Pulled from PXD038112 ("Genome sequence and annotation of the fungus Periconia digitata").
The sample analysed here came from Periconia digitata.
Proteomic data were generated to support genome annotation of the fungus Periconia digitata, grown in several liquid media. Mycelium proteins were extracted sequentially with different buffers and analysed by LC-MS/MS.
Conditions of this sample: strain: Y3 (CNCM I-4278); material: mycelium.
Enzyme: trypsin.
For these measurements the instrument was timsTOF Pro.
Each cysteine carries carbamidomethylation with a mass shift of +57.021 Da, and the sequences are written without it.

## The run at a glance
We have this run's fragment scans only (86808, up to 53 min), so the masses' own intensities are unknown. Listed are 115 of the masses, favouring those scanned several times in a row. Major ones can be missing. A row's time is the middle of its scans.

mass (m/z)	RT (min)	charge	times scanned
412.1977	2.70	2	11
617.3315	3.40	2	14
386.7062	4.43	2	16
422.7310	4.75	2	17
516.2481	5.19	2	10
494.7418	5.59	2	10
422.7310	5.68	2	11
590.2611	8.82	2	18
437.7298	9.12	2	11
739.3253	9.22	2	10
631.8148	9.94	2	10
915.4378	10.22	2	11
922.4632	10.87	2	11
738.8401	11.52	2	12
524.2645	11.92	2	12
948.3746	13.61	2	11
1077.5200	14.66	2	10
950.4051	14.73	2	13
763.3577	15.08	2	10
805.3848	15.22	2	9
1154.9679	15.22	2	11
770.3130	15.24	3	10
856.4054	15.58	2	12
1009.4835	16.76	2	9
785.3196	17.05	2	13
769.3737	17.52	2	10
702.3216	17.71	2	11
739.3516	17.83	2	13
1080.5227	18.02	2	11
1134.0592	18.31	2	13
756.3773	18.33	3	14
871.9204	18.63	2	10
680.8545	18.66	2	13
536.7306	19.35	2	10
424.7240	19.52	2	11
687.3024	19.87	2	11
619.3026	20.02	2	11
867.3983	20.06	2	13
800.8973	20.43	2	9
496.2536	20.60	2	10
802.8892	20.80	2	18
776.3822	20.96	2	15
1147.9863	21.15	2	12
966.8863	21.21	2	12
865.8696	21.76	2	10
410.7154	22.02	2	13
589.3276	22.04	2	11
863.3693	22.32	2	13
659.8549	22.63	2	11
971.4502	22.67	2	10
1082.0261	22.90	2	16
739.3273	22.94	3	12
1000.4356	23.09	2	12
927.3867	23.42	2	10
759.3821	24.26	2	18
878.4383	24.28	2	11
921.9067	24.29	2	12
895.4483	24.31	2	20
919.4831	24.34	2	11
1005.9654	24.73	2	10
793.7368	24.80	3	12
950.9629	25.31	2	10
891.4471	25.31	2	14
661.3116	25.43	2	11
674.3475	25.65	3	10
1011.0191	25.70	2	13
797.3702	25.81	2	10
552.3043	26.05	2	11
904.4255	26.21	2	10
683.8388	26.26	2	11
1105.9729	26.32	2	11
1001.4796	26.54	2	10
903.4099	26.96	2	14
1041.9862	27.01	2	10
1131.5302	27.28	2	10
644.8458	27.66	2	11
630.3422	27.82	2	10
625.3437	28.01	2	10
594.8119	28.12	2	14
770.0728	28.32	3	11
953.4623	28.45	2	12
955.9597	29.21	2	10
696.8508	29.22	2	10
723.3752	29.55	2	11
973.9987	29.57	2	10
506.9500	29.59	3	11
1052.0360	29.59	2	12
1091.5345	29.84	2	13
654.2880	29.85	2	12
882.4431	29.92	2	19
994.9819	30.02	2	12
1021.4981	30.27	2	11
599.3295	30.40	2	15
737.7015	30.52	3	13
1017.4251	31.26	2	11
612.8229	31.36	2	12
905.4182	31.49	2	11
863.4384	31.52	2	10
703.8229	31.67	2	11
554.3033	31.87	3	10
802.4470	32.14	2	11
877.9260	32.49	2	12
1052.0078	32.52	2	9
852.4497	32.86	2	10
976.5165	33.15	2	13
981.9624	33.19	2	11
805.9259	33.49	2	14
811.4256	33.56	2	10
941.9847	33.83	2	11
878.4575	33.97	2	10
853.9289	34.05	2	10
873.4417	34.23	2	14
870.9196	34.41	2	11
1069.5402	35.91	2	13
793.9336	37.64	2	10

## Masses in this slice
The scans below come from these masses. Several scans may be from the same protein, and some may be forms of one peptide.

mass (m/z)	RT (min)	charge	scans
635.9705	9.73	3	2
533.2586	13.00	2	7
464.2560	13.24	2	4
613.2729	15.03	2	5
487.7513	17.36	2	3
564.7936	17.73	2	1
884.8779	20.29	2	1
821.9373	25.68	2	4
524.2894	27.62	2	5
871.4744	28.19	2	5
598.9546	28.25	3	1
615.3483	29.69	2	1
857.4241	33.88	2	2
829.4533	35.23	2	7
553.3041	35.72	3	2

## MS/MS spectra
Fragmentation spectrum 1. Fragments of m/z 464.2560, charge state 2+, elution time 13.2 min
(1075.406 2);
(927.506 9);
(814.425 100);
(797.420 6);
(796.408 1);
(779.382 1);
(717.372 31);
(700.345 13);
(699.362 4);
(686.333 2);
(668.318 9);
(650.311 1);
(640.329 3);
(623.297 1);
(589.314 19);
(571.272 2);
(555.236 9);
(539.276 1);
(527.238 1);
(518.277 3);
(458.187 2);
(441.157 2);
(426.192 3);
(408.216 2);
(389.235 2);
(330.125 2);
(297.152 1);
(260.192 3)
Proposed peptide: IPQAEELK
P(correct): 99%
Other candidates: -
Protein: NADP-dependent mannitol dehydrogenase (PDIGIT_LOCUS2583, A0A9W4U528)
Annotation: y_7 814.425; y_6 717.372; y_5 589.314; y_6-NH3 700.345; parent 927.506; internal PQAEE 555.236; b_6 668.318; y_6-H2O 699.362; y_4 518.277; y_2 260.192; internal PQAE 426.192; internal QAEE 458.187; internal AEE 330.125; y_3 389.235; b_6-H2O 650.311; y_7-H2O 796.408; b_5 539.276; internal PQA 297.152

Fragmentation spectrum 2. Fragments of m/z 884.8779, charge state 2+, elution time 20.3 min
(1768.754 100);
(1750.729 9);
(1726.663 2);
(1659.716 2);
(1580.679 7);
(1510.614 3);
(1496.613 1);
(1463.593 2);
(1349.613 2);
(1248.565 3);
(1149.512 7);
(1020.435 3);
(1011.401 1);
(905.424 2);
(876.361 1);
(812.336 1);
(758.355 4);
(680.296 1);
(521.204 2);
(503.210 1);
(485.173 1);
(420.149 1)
Proposed peptide: STACTVEDFCNSIHK
P(correct): 90%
Other candidates: -
Protein: OBG-type G domain-containing protein (PDIGIT_LOCUS6088, A0A9W4UB50)
Annotation: parent 1768.754; y_13 1580.679; y_9 1149.512; y_6 758.355; y_10 1248.565; y_7 905.424; y_11 1349.613; b_5 521.204; b_4 420.149; b_9 1011.401; parent-NH3++ 876.361

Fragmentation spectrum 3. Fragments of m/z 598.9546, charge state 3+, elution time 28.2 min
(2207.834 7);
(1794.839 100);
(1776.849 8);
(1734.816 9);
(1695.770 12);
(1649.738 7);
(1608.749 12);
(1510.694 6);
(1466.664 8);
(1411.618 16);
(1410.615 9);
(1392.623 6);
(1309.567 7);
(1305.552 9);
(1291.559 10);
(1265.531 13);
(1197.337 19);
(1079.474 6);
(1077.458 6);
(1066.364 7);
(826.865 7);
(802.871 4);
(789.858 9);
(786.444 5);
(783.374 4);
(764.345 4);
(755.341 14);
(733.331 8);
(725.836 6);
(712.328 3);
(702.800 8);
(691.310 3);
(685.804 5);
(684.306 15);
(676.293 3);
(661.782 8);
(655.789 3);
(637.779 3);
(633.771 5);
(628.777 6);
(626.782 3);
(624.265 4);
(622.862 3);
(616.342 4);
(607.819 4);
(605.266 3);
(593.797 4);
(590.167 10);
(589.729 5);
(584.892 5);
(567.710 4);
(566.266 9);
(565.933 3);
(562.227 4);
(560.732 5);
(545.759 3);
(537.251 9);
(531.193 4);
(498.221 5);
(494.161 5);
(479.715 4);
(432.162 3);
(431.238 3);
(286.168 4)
Proposed peptide: not identified

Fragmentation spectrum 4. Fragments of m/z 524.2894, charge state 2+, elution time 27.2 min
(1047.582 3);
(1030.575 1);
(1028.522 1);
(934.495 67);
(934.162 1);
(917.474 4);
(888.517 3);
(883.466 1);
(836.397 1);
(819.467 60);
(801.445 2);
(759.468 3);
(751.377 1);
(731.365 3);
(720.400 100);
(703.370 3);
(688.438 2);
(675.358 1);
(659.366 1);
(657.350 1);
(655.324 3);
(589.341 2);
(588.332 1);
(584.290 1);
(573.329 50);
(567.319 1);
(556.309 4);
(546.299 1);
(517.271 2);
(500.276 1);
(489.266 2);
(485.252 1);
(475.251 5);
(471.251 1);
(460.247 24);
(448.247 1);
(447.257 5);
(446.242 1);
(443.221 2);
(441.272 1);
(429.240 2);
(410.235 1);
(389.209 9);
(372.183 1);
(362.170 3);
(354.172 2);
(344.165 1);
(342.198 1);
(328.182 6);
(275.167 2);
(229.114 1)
Proposed peptide: IDVFIANAGK
P(correct): 99%
Other candidates: -
Protein: NADP-dependent mannitol dehydrogenase (PDIGIT_LOCUS2583, A0A9W4U528)
Annotation: y_7 720.400; y_9 934.495; y_8 819.467; y_6 573.329; y_5 460.247; y_4 389.209; b_3 328.182; b_4 475.251; a_4 447.257; y_9-NH3 917.474; y_6-NH3 556.309; y_7-NH3 703.370; y_5-NH3 443.221; y_3 275.167; b_6 659.366; y_4-NH3 372.183; y_8++ 410.235; b_2 229.114; b_9-H2O 883.466; b_5 588.332

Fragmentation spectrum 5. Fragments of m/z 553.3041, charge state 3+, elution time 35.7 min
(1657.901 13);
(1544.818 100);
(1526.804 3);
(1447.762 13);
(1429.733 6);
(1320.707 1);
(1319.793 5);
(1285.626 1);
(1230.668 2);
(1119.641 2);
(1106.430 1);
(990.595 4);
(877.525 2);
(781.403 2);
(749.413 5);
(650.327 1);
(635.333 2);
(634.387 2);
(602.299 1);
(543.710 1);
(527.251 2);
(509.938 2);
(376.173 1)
Relative to scan 1, the neutral mass is about 730.39 Da heavier. Shifted by that mass: that scan's y_2 to 990.595 (y_8 here), y_3 to 1119.641 (y_9 here), y_6 to 1447.762 (y_12 here), y_7 to 1544.818 (y_13 here).
Proposed peptide: IPQAEELKDLFNLK
P(correct): 99%
Other candidates: -
Protein: NADP-dependent mannitol dehydrogenase (PDIGIT_LOCUS2583, A0A9W4U528)
Annotation: y_13 1544.818; parent 1657.901; y_12 1447.762; y_6 749.413; y_8 990.595; y_13-H2O 1526.804; b_7 781.403; y_5 634.387; y_10-H2O 1230.668; y_9 1119.641

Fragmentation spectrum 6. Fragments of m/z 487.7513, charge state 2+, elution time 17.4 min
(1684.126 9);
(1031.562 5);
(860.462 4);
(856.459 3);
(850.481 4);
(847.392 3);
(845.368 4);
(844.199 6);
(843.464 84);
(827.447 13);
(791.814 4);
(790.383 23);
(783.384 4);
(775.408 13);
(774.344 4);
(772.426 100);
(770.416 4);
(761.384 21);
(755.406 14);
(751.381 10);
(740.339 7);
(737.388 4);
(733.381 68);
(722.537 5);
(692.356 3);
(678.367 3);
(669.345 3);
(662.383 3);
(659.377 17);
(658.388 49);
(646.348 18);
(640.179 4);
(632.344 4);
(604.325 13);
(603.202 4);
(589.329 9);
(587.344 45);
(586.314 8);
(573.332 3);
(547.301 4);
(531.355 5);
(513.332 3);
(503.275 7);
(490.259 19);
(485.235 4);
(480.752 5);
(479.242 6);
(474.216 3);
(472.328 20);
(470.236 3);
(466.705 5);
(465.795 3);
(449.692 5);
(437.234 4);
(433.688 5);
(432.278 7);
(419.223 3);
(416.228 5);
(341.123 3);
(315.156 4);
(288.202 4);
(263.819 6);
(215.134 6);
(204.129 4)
Proposed peptide: MANADIAIR
P(correct): 99%
Other candidates: -
Protein: OBG-type G domain-containing protein (PDIGIT_LOCUS6088, A0A9W4UB50)
Annotation: y_7 772.426; y_8 843.464; y_6 658.388; y_5 587.344; y_4 472.328; y_7-NH3 755.406; parent-NH3++ 479.242; y_2 288.202

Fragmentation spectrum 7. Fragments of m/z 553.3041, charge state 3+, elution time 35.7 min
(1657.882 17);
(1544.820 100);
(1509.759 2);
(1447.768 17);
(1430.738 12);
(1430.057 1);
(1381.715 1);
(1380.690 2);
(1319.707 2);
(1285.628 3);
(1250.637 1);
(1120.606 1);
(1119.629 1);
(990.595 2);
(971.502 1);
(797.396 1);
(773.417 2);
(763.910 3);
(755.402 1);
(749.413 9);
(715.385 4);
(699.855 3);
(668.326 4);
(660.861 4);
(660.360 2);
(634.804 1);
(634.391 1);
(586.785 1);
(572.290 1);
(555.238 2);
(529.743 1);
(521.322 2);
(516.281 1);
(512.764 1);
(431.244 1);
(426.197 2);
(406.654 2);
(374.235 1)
The same precursor as scan 5 and at about the same time. The peaks in common include that scan's y_5, y_6, y_8, y_9, y_12 and y_13.
Proposed peptide: IPQAEELKDLFNLK
P(correct): 99%
Other candidates: -
Protein: NADP-dependent mannitol dehydrogenase (PDIGIT_LOCUS2583, A0A9W4U528)
Annotation: y_13 1544.820; y_12 1447.768; y_12-NH3 1430.738; y_6 749.413; b_6 668.326; y_12-H2O++ 715.385; b_12++ 699.855; y_13-H2O++ 763.910; internal PQAEE 555.238; y_8 990.595; y_11++ 660.360; internal PQAE 426.197; b_12-H2O 1380.690; y_11 1319.707; y_3 374.235; b_9++ 512.764; y_9 1119.629; y_5 634.391

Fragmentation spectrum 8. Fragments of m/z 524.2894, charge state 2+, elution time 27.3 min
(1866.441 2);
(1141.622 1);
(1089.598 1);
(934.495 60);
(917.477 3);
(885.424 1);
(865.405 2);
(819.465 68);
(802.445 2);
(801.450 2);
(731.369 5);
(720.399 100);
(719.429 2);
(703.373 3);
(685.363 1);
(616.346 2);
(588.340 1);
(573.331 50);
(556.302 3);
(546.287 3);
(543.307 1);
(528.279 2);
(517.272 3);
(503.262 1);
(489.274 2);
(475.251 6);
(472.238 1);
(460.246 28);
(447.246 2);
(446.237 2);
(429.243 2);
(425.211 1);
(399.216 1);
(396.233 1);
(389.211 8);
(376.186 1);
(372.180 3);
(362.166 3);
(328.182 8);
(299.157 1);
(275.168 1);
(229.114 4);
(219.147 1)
Same precursor as scan 4 and at about the same time. Recurring here: that scan's b_5, y_3, y_4, y_5, y_6, y_7, y_8 and y_9.
Proposed peptide: IDVFIANAGK
P(correct): 99%
Other candidates: -
Protein: NADP-dependent mannitol dehydrogenase (PDIGIT_LOCUS2583, A0A9W4U528)
Annotation: y_7 720.399; y_8 819.465; y_9 934.495; y_6 573.331; y_5 460.246; y_4 389.211; b_3 328.182; b_4 475.251; b_2 229.114; y_9-NH3 917.477; y_7-NH3 703.373; internal DVF 362.166; y_6-NH3 556.302; y_4-NH3 372.180; y_8-NH3 802.445; internal FIAN 446.237; b_5 588.340; y_3 275.168

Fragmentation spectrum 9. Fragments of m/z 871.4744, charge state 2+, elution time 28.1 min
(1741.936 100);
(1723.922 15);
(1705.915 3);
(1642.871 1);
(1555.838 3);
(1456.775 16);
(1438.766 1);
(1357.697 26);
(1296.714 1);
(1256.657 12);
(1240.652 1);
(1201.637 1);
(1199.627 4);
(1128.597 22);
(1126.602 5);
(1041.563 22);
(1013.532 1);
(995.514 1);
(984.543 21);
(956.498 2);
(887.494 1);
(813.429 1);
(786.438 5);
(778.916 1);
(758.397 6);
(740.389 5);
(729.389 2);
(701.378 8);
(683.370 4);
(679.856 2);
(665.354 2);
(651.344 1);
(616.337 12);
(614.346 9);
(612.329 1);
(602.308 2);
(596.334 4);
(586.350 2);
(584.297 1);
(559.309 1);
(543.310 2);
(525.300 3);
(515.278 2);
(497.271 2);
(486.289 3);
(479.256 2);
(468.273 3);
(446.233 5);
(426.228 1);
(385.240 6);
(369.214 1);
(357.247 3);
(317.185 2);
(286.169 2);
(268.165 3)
Proposed peptide: VSVVTGASGPTGIGIEAAR
P(correct): 99%
Other candidates: -
Protein: NADP-dependent mannitol dehydrogenase (PDIGIT_LOCUS2583, A0A9W4U528)
Annotation: parent 1741.936; y_15 1357.697; y_12 1128.597; y_11 1041.563; y_10 984.543; y_16 1456.775; y_6 616.337; y_14 1256.657; b_7 614.346; b_8 701.378; b_9 758.397; b_4 385.240; b_9-H2O 740.389; b_13 1126.602; y_4 446.233; y_8 786.438; y_13 1199.627; b_7-H2O 596.334; b_8-H2O 683.370; b_5-H2O 468.273; b_6-H2O 525.300; b_5 486.289; y_17 1555.838; b_3-H2O 268.165; a_4 357.247; b_11 956.498; b_6 543.310; a_7 586.350; y_3 317.185; b_3 286.169; b_12-H2O 995.514; b_15 1296.714; y_16-H2O 1438.766; b_12 1013.532; y_5 559.309; y_9 887.494; y_18 1642.871; y_18-NH3++ 813.429

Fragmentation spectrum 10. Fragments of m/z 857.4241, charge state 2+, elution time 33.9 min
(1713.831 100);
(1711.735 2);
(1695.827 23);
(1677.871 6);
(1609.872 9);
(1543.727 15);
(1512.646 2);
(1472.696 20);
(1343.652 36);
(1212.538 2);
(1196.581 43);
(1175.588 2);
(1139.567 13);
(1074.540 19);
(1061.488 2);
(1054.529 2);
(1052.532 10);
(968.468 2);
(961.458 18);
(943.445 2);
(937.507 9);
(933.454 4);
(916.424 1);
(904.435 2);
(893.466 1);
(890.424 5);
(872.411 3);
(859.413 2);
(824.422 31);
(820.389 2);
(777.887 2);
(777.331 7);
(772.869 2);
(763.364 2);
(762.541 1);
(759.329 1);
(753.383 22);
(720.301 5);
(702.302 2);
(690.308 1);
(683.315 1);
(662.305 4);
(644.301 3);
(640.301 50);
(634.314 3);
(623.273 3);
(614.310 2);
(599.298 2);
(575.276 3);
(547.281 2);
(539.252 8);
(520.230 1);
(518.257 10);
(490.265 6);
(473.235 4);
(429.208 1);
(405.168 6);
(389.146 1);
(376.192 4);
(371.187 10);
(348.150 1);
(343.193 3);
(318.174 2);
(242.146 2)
Proposed peptide: GLAEFGSDLAITYNSR
P(correct): 99%
Other candidates: -
Protein: NADP-dependent mannitol dehydrogenase (PDIGIT_LOCUS2583, A0A9W4U528)
Annotation: parent 1713.831; y_5 640.301; y_11 1196.581; y_12 1343.652; y_7 824.422; y_6 753.383; y_13 1472.696; b_11 1074.540; b_10 961.458; y_14 1543.727; y_10 1139.567; y_9 1052.532; b_5 518.257; b_4 371.187; y_8 937.507; y_4 539.252; b_8 777.331; a_5 490.265; b_9 890.424; b_7 662.305; y_3 376.192; b_6 575.276; b_9-H2O 872.411; a_7 634.314; y_5-NH3 623.273; a_4 343.193; b_7-H2O 644.301; b_12 1175.588; a_6 547.281; b_10-H2O 943.445; y_14-H2O++ 763.364; b_3 242.146; y_15-NH3++ 820.389; b_8-H2O 759.329

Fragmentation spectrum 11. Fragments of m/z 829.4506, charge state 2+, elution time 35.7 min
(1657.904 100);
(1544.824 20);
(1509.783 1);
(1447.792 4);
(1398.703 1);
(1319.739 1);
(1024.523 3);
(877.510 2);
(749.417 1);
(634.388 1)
Same neutral mass as scan 5, in a different charge state and at about the same time. The peaks in common include scan 5's y_5, y_6, y_12 and y_13.
Proposed peptide: IPQAEELKDLFNLK
P(correct): 99%
Other candidates: -
Protein: NADP-dependent mannitol dehydrogenase (PDIGIT_LOCUS2583, A0A9W4U528)
Annotation: parent 1657.904; y_13 1544.824; y_12 1447.792; b_9 1024.523; y_7 877.510; b_12 1398.703; y_5 634.388; y_6 749.417

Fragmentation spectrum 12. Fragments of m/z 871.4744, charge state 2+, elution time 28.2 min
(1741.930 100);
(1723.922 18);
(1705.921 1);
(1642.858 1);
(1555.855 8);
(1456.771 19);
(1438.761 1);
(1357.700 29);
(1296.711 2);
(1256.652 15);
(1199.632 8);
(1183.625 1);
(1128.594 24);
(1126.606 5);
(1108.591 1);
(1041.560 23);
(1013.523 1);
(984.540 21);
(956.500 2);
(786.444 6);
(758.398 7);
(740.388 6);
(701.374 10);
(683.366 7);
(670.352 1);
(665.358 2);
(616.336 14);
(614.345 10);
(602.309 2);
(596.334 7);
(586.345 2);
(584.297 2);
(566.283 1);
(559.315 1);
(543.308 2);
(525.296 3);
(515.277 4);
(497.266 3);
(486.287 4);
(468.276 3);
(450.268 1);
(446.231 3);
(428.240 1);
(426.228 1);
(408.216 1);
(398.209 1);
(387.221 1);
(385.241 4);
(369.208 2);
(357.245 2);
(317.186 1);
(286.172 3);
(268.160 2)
Same precursor as scan 9 and at about the same time. Recurring here: that scan's y_11, y_12, y_13, y_14, y_15, y_16, y_17 and y_18.
Proposed peptide: VSVVTGASGPTGIGIEAAR
P(correct): 99%
Other candidates: -
Protein: NADP-dependent mannitol dehydrogenase (PDIGIT_LOCUS2583, A0A9W4U528)
Annotation: parent 1741.930; y_15 1357.700; y_12 1128.594; y_11 1041.560; y_10 984.540; y_16 1456.771; y_14 1256.652; y_6 616.336; b_8 701.374; b_7 614.345; y_17 1555.855; y_13 1199.632; b_9 758.398; b_7-H2O 596.334; b_8-H2O 683.366; b_9-H2O 740.388; y_8 786.444; b_13 1126.606; b_5 486.287; b_4 385.241; y_4 446.231; b_5-H2O 468.276; b_6-H2O 525.296; b_3 286.172; b_11 956.500; b_6 543.308; a_4 357.245; internal PTGI 369.208; b_3-H2O 268.160; b_15 1296.711; y_18 1642.858; internal SVVT 387.221; internal PTGIG 426.228; b_12 1013.523; b_13-H2O 1108.591; y_3 317.186; y_16-H2O 1438.761; y_5 559.315; y_15-H2O++ 670.352; b_14 1183.625

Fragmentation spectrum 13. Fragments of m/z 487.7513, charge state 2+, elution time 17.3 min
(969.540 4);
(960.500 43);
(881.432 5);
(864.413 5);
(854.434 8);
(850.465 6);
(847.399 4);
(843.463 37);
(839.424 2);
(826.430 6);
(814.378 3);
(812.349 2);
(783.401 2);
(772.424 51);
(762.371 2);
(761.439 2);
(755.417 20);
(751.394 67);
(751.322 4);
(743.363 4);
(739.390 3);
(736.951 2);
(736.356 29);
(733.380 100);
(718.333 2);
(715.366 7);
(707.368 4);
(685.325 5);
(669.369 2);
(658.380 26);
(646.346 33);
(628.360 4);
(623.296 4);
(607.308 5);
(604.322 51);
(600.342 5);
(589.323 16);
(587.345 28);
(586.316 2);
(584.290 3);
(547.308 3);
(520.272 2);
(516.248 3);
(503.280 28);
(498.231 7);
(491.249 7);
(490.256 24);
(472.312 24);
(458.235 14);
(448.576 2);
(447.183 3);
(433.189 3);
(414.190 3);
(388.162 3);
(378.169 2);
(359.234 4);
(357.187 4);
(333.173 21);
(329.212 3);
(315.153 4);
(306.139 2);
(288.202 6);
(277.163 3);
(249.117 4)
The same precursor as scan 6 and at about the same time. Recurring here: that scan's y_2, y_5, y_6, y_7 and y_8.
Proposed peptide: MANADIAIR
P(correct): 99%
Other candidates: -
Protein: OBG-type G domain-containing protein (PDIGIT_LOCUS6088, A0A9W4UB50)
Annotation: y_7 772.424; y_8 843.463; y_5 587.345; y_6 658.380; y_4 472.312; y_8-NH3 826.430; y_2 288.202; y_3 359.234; b_4 388.162

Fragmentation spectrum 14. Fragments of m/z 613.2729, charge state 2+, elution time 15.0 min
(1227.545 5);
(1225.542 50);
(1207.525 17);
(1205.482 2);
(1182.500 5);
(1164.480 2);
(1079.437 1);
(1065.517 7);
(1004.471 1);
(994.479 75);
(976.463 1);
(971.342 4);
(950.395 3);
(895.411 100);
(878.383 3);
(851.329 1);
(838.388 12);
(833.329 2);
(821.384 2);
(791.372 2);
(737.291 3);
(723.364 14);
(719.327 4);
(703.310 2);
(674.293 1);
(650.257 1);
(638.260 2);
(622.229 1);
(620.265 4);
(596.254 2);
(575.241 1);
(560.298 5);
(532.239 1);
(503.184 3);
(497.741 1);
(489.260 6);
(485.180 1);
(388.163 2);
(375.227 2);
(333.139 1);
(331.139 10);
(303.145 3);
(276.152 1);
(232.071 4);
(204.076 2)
Proposed peptide: CAVGDYANVEK
P(correct): 99%
Other candidates: -
Protein: NADP-dependent mannitol dehydrogenase (PDIGIT_LOCUS2583, A0A9W4U528)
Annotation: y_8 895.411; y_9 994.479; parent 1225.542; y_6 723.364; y_7 838.388; b_3 331.139; y_10 1065.517; y_4 489.260; y_5 560.298; b_2 232.071; b_7 737.291; y_8-NH3 878.383; a_3 303.145; b_5 503.184; b_9 950.395; b_4 388.163; a_2 204.076; b_8-H2O 833.329; y_3 375.227; b_10 1079.437; b_8 851.329; b_5-H2O 485.180; y_2 276.152; y_9-H2O 976.463; y_9++ 497.741

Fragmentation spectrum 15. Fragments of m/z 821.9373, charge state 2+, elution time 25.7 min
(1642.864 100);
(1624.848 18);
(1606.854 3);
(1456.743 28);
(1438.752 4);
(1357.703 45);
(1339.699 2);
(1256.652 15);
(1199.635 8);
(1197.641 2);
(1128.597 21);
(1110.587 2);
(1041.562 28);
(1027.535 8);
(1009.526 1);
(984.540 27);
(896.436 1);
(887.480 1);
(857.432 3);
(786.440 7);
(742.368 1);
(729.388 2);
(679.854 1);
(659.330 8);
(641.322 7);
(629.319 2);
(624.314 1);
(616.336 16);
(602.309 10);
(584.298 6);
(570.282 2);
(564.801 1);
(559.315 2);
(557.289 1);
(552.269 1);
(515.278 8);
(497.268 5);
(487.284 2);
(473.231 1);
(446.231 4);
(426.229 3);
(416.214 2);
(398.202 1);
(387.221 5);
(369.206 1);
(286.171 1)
Relative to scan 9, the neutral mass is about 99.07 Da lighter. Shared peaks include that scan's y_8, y_9, y_10, y_11, y_12, y_13, y_14 and y_15. Moved by the same mass: scan 9's b_4 to 286.171 (b_3 here), b_5 to 387.221 (b_4 here), b_7 to 515.278 (b_6 here), b_8 to 602.309 (b_7 here), b_9 to 659.330 (b_8 here).
Proposed peptide: SVVTGASGPTGIGIEAAR
P(correct): 99%
Other candidates: -
Protein: NADP-dependent mannitol dehydrogenase (PDIGIT_LOCUS2583, A0A9W4U528)
Annotation: parent 1642.864; y_15 1357.703; y_11 1041.562; y_10 984.540; y_12 1128.597; y_6 616.336; y_14 1256.652; b_7 602.309; b_12 1027.535; y_13 1199.635; b_6 515.278; b_8 659.330; b_8-H2O 641.322; y_8 786.440; b_7-H2O 584.298; b_6-H2O 497.268; b_4 387.221; y_4 446.231; y_16-H2O 1438.752; b_5-H2O 426.229; b_10 857.432; y_15-H2O 1339.699; a_6 487.284; y_12-H2O 1110.587; b_14 1197.641; y_5 559.315; b_11-H2O 896.436; y_9 887.480; b_3 286.171; b_4-H2O 369.206; y_12++ 564.801; b_12-H2O 1009.526

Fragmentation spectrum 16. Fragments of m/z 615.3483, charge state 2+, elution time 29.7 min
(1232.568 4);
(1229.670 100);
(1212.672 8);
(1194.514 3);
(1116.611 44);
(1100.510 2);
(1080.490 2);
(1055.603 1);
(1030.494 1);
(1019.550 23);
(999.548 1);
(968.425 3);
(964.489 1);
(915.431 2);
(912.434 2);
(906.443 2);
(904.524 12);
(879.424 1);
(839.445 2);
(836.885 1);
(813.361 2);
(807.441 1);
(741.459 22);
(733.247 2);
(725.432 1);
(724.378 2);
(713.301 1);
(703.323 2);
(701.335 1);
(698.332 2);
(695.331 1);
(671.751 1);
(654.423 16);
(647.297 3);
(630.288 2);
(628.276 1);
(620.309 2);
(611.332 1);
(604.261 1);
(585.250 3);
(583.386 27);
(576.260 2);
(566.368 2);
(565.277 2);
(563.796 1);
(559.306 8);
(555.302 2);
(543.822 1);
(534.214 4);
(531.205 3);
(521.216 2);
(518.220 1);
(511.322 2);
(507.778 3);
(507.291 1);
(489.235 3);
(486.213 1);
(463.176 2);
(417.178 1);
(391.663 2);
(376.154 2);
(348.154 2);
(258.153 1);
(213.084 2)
Proposed peptide: LPDYSAPVVLR
P(correct): 99%
Other candidates: -
Protein: OBG-type G domain-containing protein (PDIGIT_LOCUS6088, A0A9W4UB50)
Annotation: y_10 1116.611; y_5 583.386; y_9 1019.550; y_7 741.459; y_6 654.423; y_8 904.524; internal PDYSA 534.214; b_6 647.297; b_4 489.235; b_5 576.260; y_5-NH3 566.368; internal PD 213.084

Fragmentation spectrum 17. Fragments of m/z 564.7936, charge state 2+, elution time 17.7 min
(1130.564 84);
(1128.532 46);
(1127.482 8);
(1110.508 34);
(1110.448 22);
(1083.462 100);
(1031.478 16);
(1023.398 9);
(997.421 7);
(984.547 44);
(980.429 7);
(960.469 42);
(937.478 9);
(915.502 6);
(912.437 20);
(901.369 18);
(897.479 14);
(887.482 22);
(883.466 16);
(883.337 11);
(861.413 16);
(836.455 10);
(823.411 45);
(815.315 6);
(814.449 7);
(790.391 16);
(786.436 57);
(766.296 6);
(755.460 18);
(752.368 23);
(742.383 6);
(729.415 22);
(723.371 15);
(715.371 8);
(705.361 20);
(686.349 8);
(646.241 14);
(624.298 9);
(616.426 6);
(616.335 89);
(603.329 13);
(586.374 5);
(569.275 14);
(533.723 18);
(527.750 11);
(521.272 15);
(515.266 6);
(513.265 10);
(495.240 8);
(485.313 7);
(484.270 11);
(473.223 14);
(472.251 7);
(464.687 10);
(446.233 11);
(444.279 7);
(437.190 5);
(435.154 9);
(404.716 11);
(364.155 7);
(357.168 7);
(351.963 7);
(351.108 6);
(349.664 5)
Relative to scan 15, this peptide measures about 514.29 Da lighter. Shared peaks include that scan's y_4, y_6, y_8, y_9 and y_10.
Proposed peptide: SGPTGIGIEAAR
P(correct): 99%
Other candidates: -
Protein: NADP-dependent mannitol dehydrogenase (PDIGIT_LOCUS2583, A0A9W4U528)
Annotation: y_6 616.335; y_8 786.436; y_10 984.547; y_9 887.482; y_7 729.415; b_10 883.466; y_4 446.233; y_10-NH3++ 484.270; b_6 513.265

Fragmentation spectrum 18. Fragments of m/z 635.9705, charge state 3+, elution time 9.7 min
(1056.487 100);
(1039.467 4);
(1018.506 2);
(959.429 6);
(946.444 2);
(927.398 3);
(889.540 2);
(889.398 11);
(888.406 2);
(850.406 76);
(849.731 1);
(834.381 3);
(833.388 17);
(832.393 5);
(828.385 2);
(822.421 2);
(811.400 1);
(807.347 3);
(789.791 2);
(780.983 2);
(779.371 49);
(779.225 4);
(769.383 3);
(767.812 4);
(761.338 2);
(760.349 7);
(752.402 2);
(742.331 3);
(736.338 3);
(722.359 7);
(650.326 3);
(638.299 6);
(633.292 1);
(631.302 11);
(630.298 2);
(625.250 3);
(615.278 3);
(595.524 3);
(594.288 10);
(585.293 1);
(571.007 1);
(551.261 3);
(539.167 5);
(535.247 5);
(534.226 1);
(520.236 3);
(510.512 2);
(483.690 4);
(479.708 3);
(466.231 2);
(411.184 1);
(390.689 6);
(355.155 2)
Proposed peptide: none found

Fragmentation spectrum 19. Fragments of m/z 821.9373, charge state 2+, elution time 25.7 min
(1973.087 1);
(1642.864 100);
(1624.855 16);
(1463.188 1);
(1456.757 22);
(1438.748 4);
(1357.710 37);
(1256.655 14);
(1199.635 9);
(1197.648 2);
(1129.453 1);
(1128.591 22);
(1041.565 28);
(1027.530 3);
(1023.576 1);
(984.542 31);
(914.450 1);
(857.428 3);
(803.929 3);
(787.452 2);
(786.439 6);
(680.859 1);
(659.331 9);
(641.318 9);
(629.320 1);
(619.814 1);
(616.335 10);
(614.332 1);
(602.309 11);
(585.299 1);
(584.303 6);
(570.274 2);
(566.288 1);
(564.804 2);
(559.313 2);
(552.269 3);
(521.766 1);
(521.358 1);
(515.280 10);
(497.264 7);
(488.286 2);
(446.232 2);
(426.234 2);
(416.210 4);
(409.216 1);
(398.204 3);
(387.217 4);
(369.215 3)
Same precursor as scan 15 and at about the same time. Shared peaks include scan 15's y_8, y_10, y_11, y_12, y_12++, y_13, y_14 and y_15.
Proposed peptide: SVVTGASGPTGIGIEAAR
P(correct): 99%
Other candidates: -
Protein: NADP-dependent mannitol dehydrogenase (PDIGIT_LOCUS2583, A0A9W4U528)
Annotation: parent 1642.864; y_15 1357.710; y_10 984.542; y_11 1041.565; y_16 1456.757; y_12 1128.591; y_14 1256.655; b_7 602.309; b_6 515.280; y_6 616.335; b_8-H2O 641.318; b_8 659.331; y_13 1199.635; b_6-H2O 497.264; b_7-H2O 584.303; y_8 786.439; b_4 387.217; y_16-H2O 1438.748; b_4-H2O 369.215; b_10 857.428; b_12 1027.530; y_5 559.313; y_4 446.232; b_5-H2O 426.234; b_14 1197.648; y_12++ 564.804; b_11 914.450; y_14-H2O++ 619.814

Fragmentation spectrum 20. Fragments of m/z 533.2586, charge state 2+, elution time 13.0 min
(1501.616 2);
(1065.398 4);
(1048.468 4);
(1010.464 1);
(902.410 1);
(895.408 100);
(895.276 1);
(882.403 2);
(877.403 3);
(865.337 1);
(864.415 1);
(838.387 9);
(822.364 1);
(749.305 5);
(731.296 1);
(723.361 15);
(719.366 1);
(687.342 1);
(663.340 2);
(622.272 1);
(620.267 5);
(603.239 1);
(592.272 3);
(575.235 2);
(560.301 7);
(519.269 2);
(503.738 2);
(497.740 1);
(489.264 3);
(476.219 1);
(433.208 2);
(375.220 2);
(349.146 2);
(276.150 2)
Relative to scan 14, the neutral mass is about 160.03 Da lighter. Shared peaks include scan 14's y_2, y_3, y_4, y_5, y_6, y_7, y_8 and y_9++.
Proposed peptide: AVGDYANVEK
P(correct): 99%
Other candidates: -
Protein: NADP-dependent mannitol dehydrogenase (PDIGIT_LOCUS2583, A0A9W4U528)
Annotation: y_8 895.408; y_6 723.361; y_7 838.387; y_5 560.301; y_4 489.264; y_8-H2O 877.403; internal YAN 349.146; y_3 375.220; y_2 276.150; y_9++ 497.740

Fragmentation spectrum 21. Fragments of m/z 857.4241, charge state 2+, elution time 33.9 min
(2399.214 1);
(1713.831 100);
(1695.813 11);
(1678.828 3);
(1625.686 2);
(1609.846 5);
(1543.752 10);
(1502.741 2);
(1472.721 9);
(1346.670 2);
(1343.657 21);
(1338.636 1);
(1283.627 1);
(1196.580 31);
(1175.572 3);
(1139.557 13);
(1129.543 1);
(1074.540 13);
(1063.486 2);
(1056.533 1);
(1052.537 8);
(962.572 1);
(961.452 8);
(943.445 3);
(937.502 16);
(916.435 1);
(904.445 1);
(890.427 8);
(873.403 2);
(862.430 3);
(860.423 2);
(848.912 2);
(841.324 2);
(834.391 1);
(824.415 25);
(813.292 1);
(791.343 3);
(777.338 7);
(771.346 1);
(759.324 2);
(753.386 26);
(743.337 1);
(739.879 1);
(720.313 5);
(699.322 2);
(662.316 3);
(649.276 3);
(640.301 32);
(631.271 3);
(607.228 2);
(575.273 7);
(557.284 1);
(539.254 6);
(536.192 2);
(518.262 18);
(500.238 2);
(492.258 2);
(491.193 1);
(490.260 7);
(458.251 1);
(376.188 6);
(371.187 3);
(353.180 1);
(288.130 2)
The same precursor as scan 10 and at about the same time. Shared peaks include scan 10's y_7, y_8, y_9, y_10, y_11, y_12, y_13 and y_14.
Proposed peptide: GLAEFGSDLAITYNSR
P(correct): 99%
Other candidates: -
Protein: NADP-dependent mannitol dehydrogenase (PDIGIT_LOCUS2583, A0A9W4U528)
Annotation: parent 1713.831; y_5 640.301; y_11 1196.580; y_6 753.386; y_7 824.415; y_12 1343.657; b_5 518.262; y_8 937.502; y_10 1139.557; b_11 1074.540; y_14 1543.752; y_13 1472.721; b_10 961.452; y_9 1052.537; b_9 890.427; a_5 490.260; b_6 575.273; b_8 777.338; y_3 376.188; y_4 539.254; a_9 862.430; b_4 371.187; b_7 662.316; b_12 1175.572; b_10-H2O 943.445; parent-NH3++ 848.912; b_5-H2O 500.238; b_8-H2O 759.324; b_4-H2O 353.180; b_11-H2O 1056.533; b_13 1338.636

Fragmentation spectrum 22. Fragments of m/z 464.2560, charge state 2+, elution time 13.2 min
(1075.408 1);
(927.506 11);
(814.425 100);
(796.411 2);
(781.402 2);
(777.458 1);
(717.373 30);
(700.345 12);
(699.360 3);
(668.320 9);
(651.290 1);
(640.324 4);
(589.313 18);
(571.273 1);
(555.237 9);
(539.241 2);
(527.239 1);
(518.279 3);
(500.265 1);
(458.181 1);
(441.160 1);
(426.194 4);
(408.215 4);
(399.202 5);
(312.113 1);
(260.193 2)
The same precursor as scan 1 and at about the same time. Recurring here: that scan's b_6, y_2, y_4, y_5, y_6 and y_7.
Proposed peptide: IPQAEELK
P(correct): 99%
Other candidates: -
Protein: NADP-dependent mannitol dehydrogenase (PDIGIT_LOCUS2583, A0A9W4U528)
Annotation: y_7 814.425; y_6 717.373; y_5 589.313; y_6-NH3 700.345; parent 927.506; b_6 668.320; internal PQAEE 555.237; y_7-NH3++ 399.202; internal PQAE 426.194; a_6 640.324; y_6-H2O 699.360; y_4 518.279; y_2 260.193; y_7-H2O 796.411; b_7 781.402; internal QAEE 458.181; y_4-H2O 500.265; b_6-NH3 651.290

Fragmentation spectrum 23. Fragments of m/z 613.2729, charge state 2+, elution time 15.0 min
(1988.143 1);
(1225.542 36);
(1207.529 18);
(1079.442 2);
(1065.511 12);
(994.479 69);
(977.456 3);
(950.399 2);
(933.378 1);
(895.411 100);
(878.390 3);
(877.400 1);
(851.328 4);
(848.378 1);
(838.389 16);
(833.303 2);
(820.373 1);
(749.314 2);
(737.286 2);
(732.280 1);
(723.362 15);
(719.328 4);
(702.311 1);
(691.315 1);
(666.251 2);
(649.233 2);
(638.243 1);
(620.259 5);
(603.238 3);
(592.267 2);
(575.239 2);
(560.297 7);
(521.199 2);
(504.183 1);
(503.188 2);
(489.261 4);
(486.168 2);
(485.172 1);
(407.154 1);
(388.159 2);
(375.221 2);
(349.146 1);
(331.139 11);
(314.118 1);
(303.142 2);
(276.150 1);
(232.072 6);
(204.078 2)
Same precursor as scan 14 and at about the same time. Shared peaks include scan 14's y_3, y_4, y_5, y_6, y_7, y_8, y_9 and y_10.
Proposed peptide: CAVGDYANVEK
P(correct): 99%
Other candidates: -
Protein: NADP-dependent mannitol dehydrogenase (PDIGIT_LOCUS2583, A0A9W4U528)
Annotation: y_8 895.411; y_9 994.479; parent 1225.542; y_7 838.389; y_6 723.362; y_10 1065.511; b_3 331.139; y_5 560.297; b_2 232.072; y_4 489.261; b_8 851.328; y_9-NH3 977.456; y_8-NH3 878.390; b_5 503.188; b_7 737.286; b_4 388.159; b_6 666.251; b_9 950.399; a_2 204.078; a_3 303.142; y_3 375.221; b_8-H2O 833.303; b_10 1079.442; y_8-H2O 877.400; y_2 276.150; b_9-NH3 933.378; y_7-H2O 820.373; internal YAN 349.146; internal GDYA 407.154; b_5-H2O 485.172

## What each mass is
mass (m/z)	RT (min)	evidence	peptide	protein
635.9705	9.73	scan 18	unknown	-
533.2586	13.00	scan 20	AVGDYANVEK	NADP-dependent mannitol dehydrogenase (A0A9W4U528)
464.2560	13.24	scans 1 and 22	IPQAEELK	NADP-dependent mannitol dehydrogenase (A0A9W4U528)
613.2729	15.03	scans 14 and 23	CAVGDYANVEK	NADP-dependent mannitol dehydrogenase (A0A9W4U528)
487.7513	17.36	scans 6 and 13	MANADIAIR	OBG-type G domain-containing protein (A0A9W4UB50)
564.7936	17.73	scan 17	SGPTGIGIEAAR	NADP-dependent mannitol dehydrogenase (A0A9W4U528)
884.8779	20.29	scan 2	STACTVEDFCNSIHK	OBG-type G domain-containing protein (A0A9W4UB50)
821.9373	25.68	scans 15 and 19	SVVTGASGPTGIGIEAAR	NADP-dependent mannitol dehydrogenase (A0A9W4U528)
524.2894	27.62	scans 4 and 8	IDVFIANAGK	NADP-dependent mannitol dehydrogenase (A0A9W4U528)
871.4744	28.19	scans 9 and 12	VSVVTGASGPTGIGIEAAR	NADP-dependent mannitol dehydrogenase (A0A9W4U528)
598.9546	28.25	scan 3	unknown	-
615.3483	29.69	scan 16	LPDYSAPVVLR	OBG-type G domain-containing protein (A0A9W4UB50)
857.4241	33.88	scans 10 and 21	GLAEFGSDLAITYNSR	NADP-dependent mannitol dehydrogenase (A0A9W4U528)
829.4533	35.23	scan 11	IPQAEELKDLFNLK	NADP-dependent mannitol dehydrogenase (A0A9W4U528)
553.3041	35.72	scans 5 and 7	IPQAEELKDLFNLK	NADP-dependent mannitol dehydrogenase (A0A9W4U528)

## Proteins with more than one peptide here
- Scans 1, 4, 5, 7, 8, 9, 10, 11, 12, 14, 15, 17, 19, 20, 21, 22 and 23: 9 peptides of NADP-dependent mannitol dehydrogenase (PDIGIT_LOCUS2583, A0A9W4U528). These scans cover residues 5-18, 21-55, 79-89 and 101-110 of its 266 residues.
- Scans 2, 6, 13 and 16: 3 peptides of OBG-type G domain-containing protein (PDIGIT_LOCUS6088, A0A9W4UB50). These scans cover residues 260-268 and 349-374 of its 422 residues.